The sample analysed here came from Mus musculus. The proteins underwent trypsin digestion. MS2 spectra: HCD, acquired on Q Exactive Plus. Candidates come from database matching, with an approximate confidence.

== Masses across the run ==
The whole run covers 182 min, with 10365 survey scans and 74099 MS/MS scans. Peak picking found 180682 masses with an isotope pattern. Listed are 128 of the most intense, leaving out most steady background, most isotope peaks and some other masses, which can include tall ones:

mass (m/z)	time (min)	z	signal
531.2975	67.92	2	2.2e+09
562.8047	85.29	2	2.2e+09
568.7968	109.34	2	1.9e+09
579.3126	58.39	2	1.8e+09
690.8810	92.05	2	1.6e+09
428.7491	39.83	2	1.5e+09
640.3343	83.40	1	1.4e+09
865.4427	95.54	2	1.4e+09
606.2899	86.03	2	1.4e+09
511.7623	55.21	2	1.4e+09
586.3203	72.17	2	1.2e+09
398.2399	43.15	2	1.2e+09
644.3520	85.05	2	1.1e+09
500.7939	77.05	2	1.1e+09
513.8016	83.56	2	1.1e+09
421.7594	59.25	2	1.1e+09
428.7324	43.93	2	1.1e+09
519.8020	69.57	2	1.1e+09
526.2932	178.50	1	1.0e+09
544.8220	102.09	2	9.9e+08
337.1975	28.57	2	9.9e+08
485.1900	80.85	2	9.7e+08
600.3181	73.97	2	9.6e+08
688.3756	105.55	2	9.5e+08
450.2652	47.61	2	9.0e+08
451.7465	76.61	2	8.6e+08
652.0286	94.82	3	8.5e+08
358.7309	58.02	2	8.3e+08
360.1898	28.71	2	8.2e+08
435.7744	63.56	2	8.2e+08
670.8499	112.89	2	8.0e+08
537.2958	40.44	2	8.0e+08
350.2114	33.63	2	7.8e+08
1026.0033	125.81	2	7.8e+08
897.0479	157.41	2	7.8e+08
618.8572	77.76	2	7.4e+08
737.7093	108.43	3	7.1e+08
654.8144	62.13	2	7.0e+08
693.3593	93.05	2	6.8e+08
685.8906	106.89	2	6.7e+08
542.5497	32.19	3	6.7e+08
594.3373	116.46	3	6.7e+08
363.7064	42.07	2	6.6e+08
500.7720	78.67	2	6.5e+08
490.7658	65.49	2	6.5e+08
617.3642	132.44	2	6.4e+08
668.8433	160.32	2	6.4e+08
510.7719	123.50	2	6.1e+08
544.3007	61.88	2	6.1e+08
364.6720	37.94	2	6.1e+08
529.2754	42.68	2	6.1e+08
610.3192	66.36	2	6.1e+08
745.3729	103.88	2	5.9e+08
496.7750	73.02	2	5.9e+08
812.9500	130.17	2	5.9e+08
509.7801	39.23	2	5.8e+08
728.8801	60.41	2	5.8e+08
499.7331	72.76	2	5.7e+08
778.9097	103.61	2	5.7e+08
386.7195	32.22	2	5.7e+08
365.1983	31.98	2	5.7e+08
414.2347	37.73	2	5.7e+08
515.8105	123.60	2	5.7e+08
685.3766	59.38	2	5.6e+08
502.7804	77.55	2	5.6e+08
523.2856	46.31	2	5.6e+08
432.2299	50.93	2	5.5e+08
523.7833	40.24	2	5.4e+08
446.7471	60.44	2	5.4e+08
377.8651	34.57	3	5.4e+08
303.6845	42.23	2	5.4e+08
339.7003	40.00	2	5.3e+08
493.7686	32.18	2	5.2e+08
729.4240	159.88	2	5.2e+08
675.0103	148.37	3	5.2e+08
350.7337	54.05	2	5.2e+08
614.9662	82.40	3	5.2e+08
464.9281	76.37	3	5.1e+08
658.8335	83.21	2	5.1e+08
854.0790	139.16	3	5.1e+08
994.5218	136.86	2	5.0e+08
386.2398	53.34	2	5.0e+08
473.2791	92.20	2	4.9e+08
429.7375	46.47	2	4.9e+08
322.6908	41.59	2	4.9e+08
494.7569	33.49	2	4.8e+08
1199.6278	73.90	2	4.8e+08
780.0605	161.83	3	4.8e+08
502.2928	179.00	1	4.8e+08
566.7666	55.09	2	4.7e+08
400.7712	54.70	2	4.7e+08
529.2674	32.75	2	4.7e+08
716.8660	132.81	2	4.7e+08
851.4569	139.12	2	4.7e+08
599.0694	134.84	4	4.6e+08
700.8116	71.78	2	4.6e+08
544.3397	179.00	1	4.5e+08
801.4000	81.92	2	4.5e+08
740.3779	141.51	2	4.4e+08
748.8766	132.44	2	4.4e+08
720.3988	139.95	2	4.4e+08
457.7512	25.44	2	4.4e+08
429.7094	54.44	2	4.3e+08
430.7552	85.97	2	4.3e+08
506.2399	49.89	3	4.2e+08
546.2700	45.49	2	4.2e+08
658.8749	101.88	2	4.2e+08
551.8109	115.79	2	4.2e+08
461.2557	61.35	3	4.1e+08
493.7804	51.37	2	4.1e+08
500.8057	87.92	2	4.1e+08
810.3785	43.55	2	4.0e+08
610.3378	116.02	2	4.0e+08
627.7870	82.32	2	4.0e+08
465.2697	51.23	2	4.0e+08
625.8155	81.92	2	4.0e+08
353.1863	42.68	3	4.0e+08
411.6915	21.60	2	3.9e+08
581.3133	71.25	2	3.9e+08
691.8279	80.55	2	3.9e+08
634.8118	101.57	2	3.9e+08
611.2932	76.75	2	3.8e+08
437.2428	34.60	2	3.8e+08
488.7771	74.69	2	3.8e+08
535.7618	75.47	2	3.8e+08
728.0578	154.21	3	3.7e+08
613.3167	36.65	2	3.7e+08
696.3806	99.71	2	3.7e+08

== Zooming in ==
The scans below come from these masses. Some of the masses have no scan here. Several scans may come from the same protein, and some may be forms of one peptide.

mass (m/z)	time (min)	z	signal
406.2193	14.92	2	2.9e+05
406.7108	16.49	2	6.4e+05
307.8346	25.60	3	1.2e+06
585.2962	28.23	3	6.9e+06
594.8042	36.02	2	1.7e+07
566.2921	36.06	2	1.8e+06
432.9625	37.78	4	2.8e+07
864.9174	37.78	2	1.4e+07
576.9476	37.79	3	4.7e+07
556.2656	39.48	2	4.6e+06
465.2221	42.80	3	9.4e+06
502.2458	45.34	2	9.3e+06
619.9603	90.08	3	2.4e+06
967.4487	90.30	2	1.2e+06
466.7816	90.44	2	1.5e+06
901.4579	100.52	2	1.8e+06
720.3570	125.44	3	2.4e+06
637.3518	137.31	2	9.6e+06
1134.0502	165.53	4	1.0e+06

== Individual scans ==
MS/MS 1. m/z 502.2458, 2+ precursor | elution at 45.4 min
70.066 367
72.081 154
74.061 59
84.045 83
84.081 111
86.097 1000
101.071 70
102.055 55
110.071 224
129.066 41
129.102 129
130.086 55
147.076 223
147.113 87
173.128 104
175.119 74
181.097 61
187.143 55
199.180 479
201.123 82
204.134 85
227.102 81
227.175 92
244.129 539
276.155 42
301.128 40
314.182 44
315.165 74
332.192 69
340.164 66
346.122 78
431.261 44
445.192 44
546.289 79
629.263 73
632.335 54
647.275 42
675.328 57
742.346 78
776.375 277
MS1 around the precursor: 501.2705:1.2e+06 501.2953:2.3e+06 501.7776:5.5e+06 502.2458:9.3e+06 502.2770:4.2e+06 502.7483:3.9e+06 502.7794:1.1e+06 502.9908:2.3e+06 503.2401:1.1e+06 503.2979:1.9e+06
Peak assignments: {"y1": 147.08, "y2": 244.13, "b3": 340.16, "b6": 647.28, "y1-H2O": 129.07, "y2-NH3": 227.10, "b6-H2O": 629.26, "b7-H2O": 742.35, "a1": 74.06, "internal SL-CO": 173.13, "internal SL": 201.12, "internal HY": 301.13, "immonium P": 70.07, "immonium Q-NH3": 84.05, "immonium L/I": 86.10, "immonium Q": 101.07, "immonium H": 110.07}
Likeliest peptide: TTHYGSLPQ
Posterior probability: 98%
Source protein: Isoform 4 of Myelin basic protein (Mbp, P04370-4) (or a close relative)

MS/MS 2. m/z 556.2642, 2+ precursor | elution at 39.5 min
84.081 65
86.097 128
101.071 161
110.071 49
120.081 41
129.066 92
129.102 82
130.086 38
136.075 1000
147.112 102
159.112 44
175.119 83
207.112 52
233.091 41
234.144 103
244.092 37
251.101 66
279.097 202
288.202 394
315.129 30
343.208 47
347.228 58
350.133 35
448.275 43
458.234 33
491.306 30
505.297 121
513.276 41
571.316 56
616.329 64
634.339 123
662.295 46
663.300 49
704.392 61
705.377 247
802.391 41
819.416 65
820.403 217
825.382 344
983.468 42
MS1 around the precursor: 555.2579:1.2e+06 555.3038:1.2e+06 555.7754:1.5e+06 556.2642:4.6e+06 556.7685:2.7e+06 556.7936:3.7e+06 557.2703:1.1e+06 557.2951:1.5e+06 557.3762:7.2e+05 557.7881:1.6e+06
Peak assignments: {"y1": 147.11, "y2": 234.14, "y3": 347.23, "y4": 448.28, "y5": 505.30, "y6": 634.34, "y7": 705.38, "y8": 820.40, "y9": 983.47, "b2": 129.07, "y1-H2O": 129.10, "y1-NH3": 130.09, "y6-H2O": 616.33, "y8-H2O": 802.39, "a2": 101.07, "internal YD-CO": 251.10, "internal YD": 279.10, "internal AYD": 350.13, "immonium K-NH3": 84.08, "immonium L/I": 86.10, "immonium Y": 136.08}
Likeliest peptide: GAYDAQ[Deamidated]GTLSK
Posterior probability: 99%
Source protein: Isoform 4 of Myelin basic protein (Mbp, P04370-4) (or a close relative)

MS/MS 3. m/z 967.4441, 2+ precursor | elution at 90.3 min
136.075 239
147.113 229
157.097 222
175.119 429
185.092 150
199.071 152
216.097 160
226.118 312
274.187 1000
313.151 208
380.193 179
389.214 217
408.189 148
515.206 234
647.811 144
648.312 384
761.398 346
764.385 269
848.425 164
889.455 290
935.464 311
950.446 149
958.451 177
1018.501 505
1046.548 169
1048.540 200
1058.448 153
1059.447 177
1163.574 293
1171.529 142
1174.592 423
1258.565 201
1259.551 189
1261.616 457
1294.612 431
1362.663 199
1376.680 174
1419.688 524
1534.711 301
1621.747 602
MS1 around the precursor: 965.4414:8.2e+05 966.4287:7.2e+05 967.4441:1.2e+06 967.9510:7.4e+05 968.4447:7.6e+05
Peak assignments: {"y1": 175.12, "y2": 274.19, "y3": 389.21, "y5": 648.31, "y6": 761.40, "y7": 889.46, "y8": 1018.50, "y10": 1174.59, "y11": 1261.62, "y12": 1362.66, "y13": 1419.69, "y14": 1534.71, "y15": 1621.75, "b2": 185.09, "b3": 313.15, "b5": 515.21, "a2": 157.10, "precursor-H2O^2": 958.45, "internal QS": 216.10, "internal PQ": 226.12}
Likeliest peptide: SPQSN[Deamidated]GTSGVEQIC[Carbamidomethyl]VDVR
Posterior probability: 99%
Source protein: Neuronal membrane glycoprotein M6-b (Gpm6b, P35803)

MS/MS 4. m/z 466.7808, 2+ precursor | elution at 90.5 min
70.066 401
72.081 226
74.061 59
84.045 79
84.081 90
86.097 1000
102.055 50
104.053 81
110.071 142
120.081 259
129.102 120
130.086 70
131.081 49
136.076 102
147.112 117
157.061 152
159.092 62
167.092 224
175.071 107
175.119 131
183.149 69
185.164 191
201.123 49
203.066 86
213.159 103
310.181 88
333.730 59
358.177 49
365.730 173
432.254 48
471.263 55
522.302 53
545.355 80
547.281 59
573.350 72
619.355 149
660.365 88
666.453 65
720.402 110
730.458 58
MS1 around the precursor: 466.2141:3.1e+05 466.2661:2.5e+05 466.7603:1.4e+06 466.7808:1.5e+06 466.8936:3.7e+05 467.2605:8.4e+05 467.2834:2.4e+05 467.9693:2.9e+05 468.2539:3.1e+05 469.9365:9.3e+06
Peak assignments: {"y1": 175.12, "y4": 522.30, "y5": 619.36, "y5^2": 310.18, "y6": 720.40, "b2": 213.16, "a2": 185.16, "internal VT": 201.12, "immonium P": 70.07, "immonium V": 72.08, "immonium T": 74.06, "immonium L/I": 86.10, "immonium F": 120.08}
Likeliest peptide: IVTPFLSR
Posterior probability: 98%
Source protein: Proline-rich protein 7 (Prr7, Q3V0I2)

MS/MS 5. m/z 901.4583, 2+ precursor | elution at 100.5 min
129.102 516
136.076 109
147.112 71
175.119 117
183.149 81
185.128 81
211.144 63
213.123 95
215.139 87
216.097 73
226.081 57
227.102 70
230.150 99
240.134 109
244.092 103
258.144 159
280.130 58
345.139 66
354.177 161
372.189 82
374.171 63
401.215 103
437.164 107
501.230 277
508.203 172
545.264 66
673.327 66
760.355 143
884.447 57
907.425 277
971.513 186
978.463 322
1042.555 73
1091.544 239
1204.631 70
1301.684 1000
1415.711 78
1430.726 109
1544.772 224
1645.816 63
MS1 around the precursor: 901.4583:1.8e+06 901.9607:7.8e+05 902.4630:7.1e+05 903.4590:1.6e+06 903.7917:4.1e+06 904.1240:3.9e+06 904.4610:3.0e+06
Peak assignments: {"y1": 175.12, "y3": 401.22, "y5": 545.26, "y6": 673.33, "y7": 760.36, "y8": 907.43, "y9": 978.46, "y10": 1091.54, "y11": 1204.63, "y12": 1301.68, "y13": 1430.73, "y14": 1544.77, "y15": 1645.82, "b2": 258.14, "b3": 372.19, "b4": 501.23, "b9": 1042.56, "b2-H2O": 240.13, "b3-H2O": 354.18, "a1": 129.10, "a2": 230.15, "internal PI-CO": 183.15, "internal LA": 185.13, "internal PI": 211.14, "internal TN": 216.10, "internal NE-H2O": 226.08, "internal EP": 227.10, "internal NE": 244.09, "internal TNE": 345.14}
Likeliest peptide: [Carbamidomethyl]-VTNEPILAFSQGSPER
Posterior probability: 85%
Source protein: Delta-1-pyrroline-5-carboxylate dehydrogenase, mitochondrial (Aldh4a1, Q8CHT0)

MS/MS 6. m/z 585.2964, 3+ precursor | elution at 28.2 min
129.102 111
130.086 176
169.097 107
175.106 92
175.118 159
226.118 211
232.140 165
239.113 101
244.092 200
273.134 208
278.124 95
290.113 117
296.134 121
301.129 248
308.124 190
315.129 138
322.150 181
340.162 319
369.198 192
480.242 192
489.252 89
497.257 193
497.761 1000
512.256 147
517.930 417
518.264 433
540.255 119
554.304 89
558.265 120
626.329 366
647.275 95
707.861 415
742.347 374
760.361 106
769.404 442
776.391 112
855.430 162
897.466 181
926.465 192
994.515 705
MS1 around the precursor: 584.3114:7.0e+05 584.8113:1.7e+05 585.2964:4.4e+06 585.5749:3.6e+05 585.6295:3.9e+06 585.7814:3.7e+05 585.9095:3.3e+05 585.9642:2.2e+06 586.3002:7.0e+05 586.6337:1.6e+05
Relative to scan 1, the neutral mass is about 750.39 Da heavier. Shared peaks include that scan's b3 and b6. Shifted by that mass: that scan's y1 to 897.47 (y7 here), y2 to 994.52 (y8 here).
Peak assignments: {"y1": 175.12, "y2": 232.14, "y3": 369.20, "y4": 497.26, "y6": 769.40, "y7": 897.47, "y8": 994.52, "y8^2": 497.76, "y9^2": 554.30, "y11^2": 626.33, "y12^2": 707.86, "y13^2": 776.39, "y13^3": 517.93, "b3": 340.16, "b6": 647.28, "b7": 760.36, "y8-NH3^2": 489.25, "b3-H2O": 322.15, "b7-H2O": 742.35, "a2": 175.11, "internal PQ": 226.12, "internal TH": 239.11, "internal HY-CO": 273.13, "internal YGS-H2O": 290.11, "internal HY": 301.13, "internal YGS": 308.12, "y13^3 isotope": 518.26}
Likeliest peptide: TTHYGSLPQK[Carbamidomethyl]SQHGR
Posterior probability: 70%
Source protein: Isoform 4 of Myelin basic protein (Mbp, P04370-4) (or a close relative), if the peptide is right

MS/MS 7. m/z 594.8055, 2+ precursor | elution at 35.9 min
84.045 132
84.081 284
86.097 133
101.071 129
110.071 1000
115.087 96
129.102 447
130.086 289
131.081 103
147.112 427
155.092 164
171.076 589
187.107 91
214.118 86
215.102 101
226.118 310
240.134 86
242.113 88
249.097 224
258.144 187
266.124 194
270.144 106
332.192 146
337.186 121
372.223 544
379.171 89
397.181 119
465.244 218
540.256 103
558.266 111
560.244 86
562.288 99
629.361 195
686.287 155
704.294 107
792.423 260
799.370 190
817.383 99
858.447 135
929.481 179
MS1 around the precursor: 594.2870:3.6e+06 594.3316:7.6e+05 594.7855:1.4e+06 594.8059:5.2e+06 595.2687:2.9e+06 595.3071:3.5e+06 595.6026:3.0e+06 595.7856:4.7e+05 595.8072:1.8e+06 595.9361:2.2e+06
Peak assignments: {"y1": 147.11, "y3": 372.22, "y6": 629.36, "y7": 792.42, "y8": 929.48, "y8^2": 465.24, "b3": 397.18, "b4": 560.24, "b6": 704.29, "b7": 817.38, "y1-H2O": 129.10, "y1-NH3": 130.09, "y2-NH3": 258.14, "b2-H2O": 242.11, "b3-H2O": 379.17, "b6-H2O": 686.29, "b7-H2O": 799.37, "a1": 131.08, "internal PQ": 226.12, "immonium Q-NH3": 84.05, "immonium K-NH3": 84.08, "immonium L/I": 86.10, "immonium Q": 101.07, "immonium H": 110.07}
Likeliest peptide: [Carbamidomethyl]-TTHYGSLPQK
Posterior probability: 50%
Source protein: Isoform 4 of Myelin basic protein (Mbp, P04370-4) (or a close relative), if the peptide is right

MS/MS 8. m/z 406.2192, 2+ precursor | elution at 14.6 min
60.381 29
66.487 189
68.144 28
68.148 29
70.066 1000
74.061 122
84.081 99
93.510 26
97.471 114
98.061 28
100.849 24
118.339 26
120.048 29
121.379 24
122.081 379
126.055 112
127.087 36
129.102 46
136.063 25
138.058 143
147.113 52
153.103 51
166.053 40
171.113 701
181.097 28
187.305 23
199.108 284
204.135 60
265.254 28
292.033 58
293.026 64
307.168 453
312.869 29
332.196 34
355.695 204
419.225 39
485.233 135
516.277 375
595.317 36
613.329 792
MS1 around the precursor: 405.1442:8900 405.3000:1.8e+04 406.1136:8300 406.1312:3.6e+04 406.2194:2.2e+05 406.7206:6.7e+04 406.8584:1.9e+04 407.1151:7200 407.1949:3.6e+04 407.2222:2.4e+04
Peak assignments: {"y1": 147.11, "y2": 204.14, "y3": 332.20, "y4": 419.23, "y5": 516.28, "y6": 613.33, "y6^2": 307.17, "y7^2": 355.70, "b2": 199.11, "y1-H2O": 129.10, "y6-H2O": 595.32, "b2-H2O": 181.10, "a1": 74.06, "a2": 171.11, "immonium P": 70.07, "immonium K-NH3": 84.08}
Likeliest peptide: TPPPSQGK
Posterior probability: 99%
Source protein: Isoform 4 of Myelin basic protein (Mbp, P04370-4) (or a close relative)

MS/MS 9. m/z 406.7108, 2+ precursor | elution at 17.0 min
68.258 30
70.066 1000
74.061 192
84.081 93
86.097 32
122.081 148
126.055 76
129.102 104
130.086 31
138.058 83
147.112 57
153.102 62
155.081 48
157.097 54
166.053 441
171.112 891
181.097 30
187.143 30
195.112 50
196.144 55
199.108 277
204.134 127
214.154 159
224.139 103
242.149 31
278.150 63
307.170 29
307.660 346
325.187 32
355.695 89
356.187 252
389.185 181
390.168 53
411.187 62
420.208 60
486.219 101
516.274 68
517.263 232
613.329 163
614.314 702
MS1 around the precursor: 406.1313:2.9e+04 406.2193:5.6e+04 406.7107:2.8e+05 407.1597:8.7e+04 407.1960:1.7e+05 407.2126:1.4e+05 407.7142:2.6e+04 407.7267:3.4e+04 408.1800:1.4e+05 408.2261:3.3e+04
Relative to scan 8, the neutral mass is about 0.98 Da heavier. Shared peaks include that scan's b2, y1 and y2. Shifted by that mass, divided by the ion's charge: scan 8's y4 to 420.21, y5 to 517.26, y6 to 614.31, y6^2 to 307.66, y7^2 to 356.19.
Peak assignments: {"y1": 147.11, "y2": 204.13, "y4": 420.21, "y5": 517.26, "y6": 614.31, "y6^2": 307.66, "y7^2": 356.19, "b2": 199.11, "y1-H2O": 129.10, "y1-NH3": 130.09, "b2-H2O": 181.10, "b3-H2O": 278.15, "a1": 74.06, "a2": 171.11, "internal PP": 195.11, "internal PPSQ[Deamidated]": 411.19, "immonium P": 70.07, "immonium K-NH3": 84.08}
Likeliest peptide: TPPPSQ[Deamidated]GK
Posterior probability: 98%
Source protein: Isoform 4 of Myelin basic protein (Mbp, P04370-4) (or a close relative)

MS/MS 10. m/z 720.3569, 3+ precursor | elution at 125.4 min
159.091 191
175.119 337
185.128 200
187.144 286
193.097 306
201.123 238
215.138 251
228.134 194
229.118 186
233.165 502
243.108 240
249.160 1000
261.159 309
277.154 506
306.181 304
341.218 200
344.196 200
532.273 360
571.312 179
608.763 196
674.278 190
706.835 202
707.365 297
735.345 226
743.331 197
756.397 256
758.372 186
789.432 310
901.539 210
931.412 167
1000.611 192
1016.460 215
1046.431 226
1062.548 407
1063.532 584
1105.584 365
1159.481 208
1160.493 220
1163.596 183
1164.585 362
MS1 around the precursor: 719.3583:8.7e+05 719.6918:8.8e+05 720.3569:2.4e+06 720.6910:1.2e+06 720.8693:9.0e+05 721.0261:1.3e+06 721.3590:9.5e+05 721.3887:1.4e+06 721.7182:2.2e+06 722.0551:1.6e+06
Peak assignments: {"y8": 1016.46, "y12^2": 706.84, "y13^2": 735.35, "b2": 261.16, "b3-H2O": 344.20, "b5-H2O": 571.31, "a2": 233.17, "immonium W": 159.09}
Likeliest peptide: FLTINTGPEGLC[Carbamidomethyl]IHDGTWK
Posterior probability: 60%
Source protein: Saccharopine dehydrogenase-like oxidoreductase (Sccpdh, Q8R127), if the peptide is right

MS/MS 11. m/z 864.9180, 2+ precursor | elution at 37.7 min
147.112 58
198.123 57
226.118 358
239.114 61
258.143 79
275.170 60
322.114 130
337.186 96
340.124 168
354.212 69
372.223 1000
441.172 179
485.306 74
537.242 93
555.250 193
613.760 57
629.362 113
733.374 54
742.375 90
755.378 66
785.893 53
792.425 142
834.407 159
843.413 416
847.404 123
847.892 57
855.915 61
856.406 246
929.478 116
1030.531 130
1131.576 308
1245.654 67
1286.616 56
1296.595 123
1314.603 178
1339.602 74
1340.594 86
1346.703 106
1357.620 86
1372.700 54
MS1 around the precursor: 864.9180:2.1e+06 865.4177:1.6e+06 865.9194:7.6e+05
Peak assignments: {"y1": 147.11, "y2": 275.17, "y3": 372.22, "y4": 485.31, "y6": 629.36, "y7": 792.43, "y8": 929.48, "y9": 1030.53, "y10": 1131.58, "b3": 340.12, "b4": 441.17, "b12": 1357.62, "y2-NH3": 258.14, "y3-H2O": 354.21, "y12-NH3": 1372.70, "y13-NH3^2": 755.38, "b3-H2O": 322.11, "b11-H2O^2": 613.76, "b12-H2O": 1339.60, "b12-NH3": 1340.59, "precursor-H2O^2": 855.92, "precursor-NH3^2": 856.41, "internal PQ-CO": 198.12, "internal PQ": 226.12, "internal HT": 239.11}
Likeliest peptide: DSHTR[Deamidated]TTHYGSLPQK
Posterior probability: 90%
Source protein: Isoform 4 of Myelin basic protein (Mbp, P04370-4) (or a close relative)

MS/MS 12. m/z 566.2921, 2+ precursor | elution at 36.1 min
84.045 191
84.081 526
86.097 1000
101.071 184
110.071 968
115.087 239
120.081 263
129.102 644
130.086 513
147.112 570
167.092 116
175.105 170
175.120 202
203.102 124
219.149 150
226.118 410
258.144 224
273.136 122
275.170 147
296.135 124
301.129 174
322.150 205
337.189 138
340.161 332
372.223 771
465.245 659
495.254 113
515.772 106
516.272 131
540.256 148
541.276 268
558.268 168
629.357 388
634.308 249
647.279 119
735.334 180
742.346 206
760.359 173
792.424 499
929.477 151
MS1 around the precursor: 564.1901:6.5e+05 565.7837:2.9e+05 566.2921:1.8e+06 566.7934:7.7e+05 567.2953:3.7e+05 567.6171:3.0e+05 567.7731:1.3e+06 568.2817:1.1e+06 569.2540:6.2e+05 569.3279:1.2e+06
Against scan 1, the neutral mass is about 128.09 Da heavier. Recurring here: scan 1's b3 and b6. Shifted by that mass: scan 1's y1 to 275.17 (y2 here), y2 to 372.22 (y3 here).
Peak assignments: {"y1": 147.11, "y2": 275.17, "y3": 372.22, "y6": 629.36, "y7": 792.42, "y8": 929.48, "y8^2": 465.25, "y9^2": 515.77, "b2": 203.10, "b3": 340.16, "b6": 647.28, "b7": 760.36, "y1-H2O": 129.10, "y1-NH3": 130.09, "y2-NH3": 258.14, "b3-H2O": 322.15, "b7-H2O": 742.35, "a2": 175.11, "internal PQ": 226.12, "internal HY-CO": 273.14, "internal HY": 301.13, "immonium Q-NH3": 84.05, "immonium K-NH3": 84.08, "immonium L/I": 86.10, "immonium Q": 101.07, "immonium H": 110.07, "y9^2 isotope": 516.27}
Likeliest peptide: TTHYGSLPQK
Posterior probability: 99%
Source protein: Isoform 4 of Myelin basic protein (Mbp, P04370-4) (or a close relative)

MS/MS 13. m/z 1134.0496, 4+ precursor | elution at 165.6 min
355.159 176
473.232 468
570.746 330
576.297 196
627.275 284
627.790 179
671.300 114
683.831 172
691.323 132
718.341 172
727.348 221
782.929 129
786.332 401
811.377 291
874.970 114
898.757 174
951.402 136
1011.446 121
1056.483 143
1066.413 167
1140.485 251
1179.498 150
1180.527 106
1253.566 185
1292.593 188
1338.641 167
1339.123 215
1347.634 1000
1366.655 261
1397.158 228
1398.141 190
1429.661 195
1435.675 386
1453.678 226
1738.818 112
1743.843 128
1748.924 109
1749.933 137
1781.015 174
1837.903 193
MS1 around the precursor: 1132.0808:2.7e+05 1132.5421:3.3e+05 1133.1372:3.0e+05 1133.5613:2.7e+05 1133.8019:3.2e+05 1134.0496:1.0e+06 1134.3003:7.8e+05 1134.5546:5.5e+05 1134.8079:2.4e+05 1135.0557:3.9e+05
Peak assignments: {"y5": 576.30, "y6": 691.32, "y8": 951.40, "y9": 1066.41, "y10": 1179.50, "y11": 1292.59, "y12": 1429.66, "y24^2": 1347.63, "y24^3": 898.76, "y25^2": 1397.16, "b6": 671.30, "b7": 786.33, "b9": 1011.45, "b10": 1140.49, "b10^2": 570.75, "b11": 1253.57, "b12": 1366.66, "b12^2": 683.83, "b13": 1453.68, "b13^2": 727.35, "b15": 1738.82, "b16": 1837.90, "y24-H2O^2": 1338.64, "y24-NH3^2": 1339.12, "b13-H2O": 1435.68, "b13-H2O^2": 718.34, "b14-H2O^2": 811.38, "internal PQE": 355.16}
Likeliest peptide: DNDGRLDPQELLSWVVPNNQGIAQEEALHLIDEMDLNSDK at M+2
Posterior probability: 90%
Source protein: Reticulocalbin-2 (Rcn2, Q8BP92)

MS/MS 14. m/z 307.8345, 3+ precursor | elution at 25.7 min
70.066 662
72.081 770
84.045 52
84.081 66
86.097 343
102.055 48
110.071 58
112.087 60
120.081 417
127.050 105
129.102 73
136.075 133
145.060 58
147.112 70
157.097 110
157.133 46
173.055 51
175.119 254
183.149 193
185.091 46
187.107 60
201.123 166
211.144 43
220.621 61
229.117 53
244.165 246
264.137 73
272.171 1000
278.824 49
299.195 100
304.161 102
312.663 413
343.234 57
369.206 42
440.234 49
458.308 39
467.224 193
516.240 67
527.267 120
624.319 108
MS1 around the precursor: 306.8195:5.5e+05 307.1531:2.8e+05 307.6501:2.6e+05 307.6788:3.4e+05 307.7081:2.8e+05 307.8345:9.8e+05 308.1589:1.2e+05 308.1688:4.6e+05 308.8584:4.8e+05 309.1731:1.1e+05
Peak assignments: {"y1": 175.12, "y3": 440.23, "y3^2": 220.62, "y4": 527.27, "y4^2": 264.14, "y5": 624.32, "y5^2": 312.66, "y6^2": 369.21, "y7^3": 278.82, "b2": 185.09, "a2": 157.10, "immonium P": 70.07, "immonium L/I": 86.10, "immonium H": 110.07, "immonium R-NH3": 112.09}
Likeliest peptide: SPLPSH[Carbamidomethyl]AR
Posterior probability: 75%
Source protein: Isoform 4 of Myelin basic protein (Mbp, P04370-4), if the peptide is right

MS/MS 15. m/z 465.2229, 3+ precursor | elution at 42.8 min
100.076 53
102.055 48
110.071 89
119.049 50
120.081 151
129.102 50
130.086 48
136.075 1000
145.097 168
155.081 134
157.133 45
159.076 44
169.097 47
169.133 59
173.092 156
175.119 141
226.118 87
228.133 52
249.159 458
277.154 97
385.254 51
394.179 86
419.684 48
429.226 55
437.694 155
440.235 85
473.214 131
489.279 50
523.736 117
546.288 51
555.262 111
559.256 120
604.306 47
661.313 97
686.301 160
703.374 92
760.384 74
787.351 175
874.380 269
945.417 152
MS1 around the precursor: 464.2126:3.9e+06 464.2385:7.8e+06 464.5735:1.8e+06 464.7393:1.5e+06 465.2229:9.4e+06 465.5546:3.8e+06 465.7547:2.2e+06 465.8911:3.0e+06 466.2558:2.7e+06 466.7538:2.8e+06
Peak assignments: {"y1": 175.12, "y3": 440.24, "y4": 555.26, "y5": 686.30, "y6": 787.35, "y6^2": 394.18, "y7": 874.38, "y7^2": 437.69, "y8": 945.42, "y8^2": 473.21, "y9^2": 523.74, "y10^2": 559.26, "b2": 277.15, "a2": 249.16, "internal AT-CO": 145.10, "internal AT-H2O": 155.08, "internal AS": 159.08, "internal AT": 173.09, "immonium H": 110.07, "immonium Y": 136.08}
Likeliest peptide: YLATASTMDH[Carbamidomethyl]AR
Posterior probability: 75%
Source protein: Isoform 4 of Myelin basic protein (Mbp, P04370-4) (or a close relative), if the peptide is right

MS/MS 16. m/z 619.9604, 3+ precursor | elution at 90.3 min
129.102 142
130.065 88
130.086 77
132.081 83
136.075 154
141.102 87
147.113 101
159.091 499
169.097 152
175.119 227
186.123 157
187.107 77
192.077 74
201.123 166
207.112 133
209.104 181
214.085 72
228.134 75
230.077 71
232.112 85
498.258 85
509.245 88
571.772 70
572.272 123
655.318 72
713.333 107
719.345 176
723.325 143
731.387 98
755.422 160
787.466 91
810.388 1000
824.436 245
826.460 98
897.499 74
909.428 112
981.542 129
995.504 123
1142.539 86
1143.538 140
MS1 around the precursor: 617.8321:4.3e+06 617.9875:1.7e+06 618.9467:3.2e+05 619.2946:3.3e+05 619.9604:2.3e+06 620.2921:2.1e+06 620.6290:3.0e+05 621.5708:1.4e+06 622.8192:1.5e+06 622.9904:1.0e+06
Peak assignments: {"y1": 175.12, "y5": 509.25, "y7": 713.33, "y8": 810.39, "y9": 995.50, "y9^2": 498.26, "y12^2": 655.32, "y14^2": 719.35, "a2": 207.11, "immonium Y": 136.08, "immonium W": 159.09}
Likeliest peptide: FSWGAEGQK[Carbamidomethyl]PGFGYGGR
Posterior probability: 40%
Source protein: Isoform 4 of Myelin basic protein (Mbp, P04370-4) (or a close relative), if the peptide is right

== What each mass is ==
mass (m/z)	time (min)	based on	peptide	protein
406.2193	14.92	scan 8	TPPPSQGK	Mbp (or a close relative)
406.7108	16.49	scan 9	TPPPSQ[Deamidated]GK	Mbp (or a close relative)
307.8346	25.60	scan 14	SPLPSH[Carbamidomethyl]AR (uncertain)	Mbp, if the peptide is right
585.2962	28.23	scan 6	TTHYGSLPQK[Carbamidomethyl]SQHGR (uncertain)	Mbp (or a close relative), if the peptide is right
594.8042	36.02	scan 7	[Carbamidomethyl]-TTHYGSLPQK (uncertain)	Mbp (or a close relative), if the peptide is right
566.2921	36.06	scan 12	TTHYGSLPQK	Mbp (or a close relative)
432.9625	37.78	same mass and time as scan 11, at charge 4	DSHTR[Deamidated]TTHYGSLPQK	Mbp (or a close relative)
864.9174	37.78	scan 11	DSHTR[Deamidated]TTHYGSLPQK	Mbp (or a close relative)
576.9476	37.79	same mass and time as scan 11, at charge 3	DSHTR[Deamidated]TTHYGSLPQK	Mbp (or a close relative)
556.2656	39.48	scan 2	GAYDAQ[Deamidated]GTLSK	Mbp (or a close relative)
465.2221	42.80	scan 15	YLATASTMDH[Carbamidomethyl]AR (uncertain)	Mbp (or a close relative), if the peptide is right
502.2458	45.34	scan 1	TTHYGSLPQ	Mbp (or a close relative)
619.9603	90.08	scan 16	FSWGAEGQK[Carbamidomethyl]PGFGYGGR (only a guess)	Mbp (or a close relative), if the peptide is right
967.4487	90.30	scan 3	SPQSN[Deamidated]GTSGVEQIC[Carbamidomethyl]VDVR	Gpm6b
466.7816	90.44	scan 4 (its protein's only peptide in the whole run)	IVTPFLSR	Prr7 (rests on one peptide)
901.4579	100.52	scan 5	[Carbamidomethyl]-VTNEPILAFSQGSPER	Aldh4a1
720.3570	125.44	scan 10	FLTINTGPEGLC[Carbamidomethyl]IHDGTWK (uncertain)	Sccpdh, if the peptide is right
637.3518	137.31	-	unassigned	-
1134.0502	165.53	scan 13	DNDGRLDPQELLSWVVPNNQGIAQEEALHLIDEMDLNSDK at M+2	Rcn2

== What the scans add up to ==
- Scans 1, 2, 8, 9, 11 and 12: 5 peptides of Isoform 4 of Myelin basic protein (Mbp, P04370-4). These scans cover residues 84-98, 122-129 and 167-177 of its 195 residues. Each could also come from a close relative. Scans 6, 7, 14, 15 and 16 may belong here too.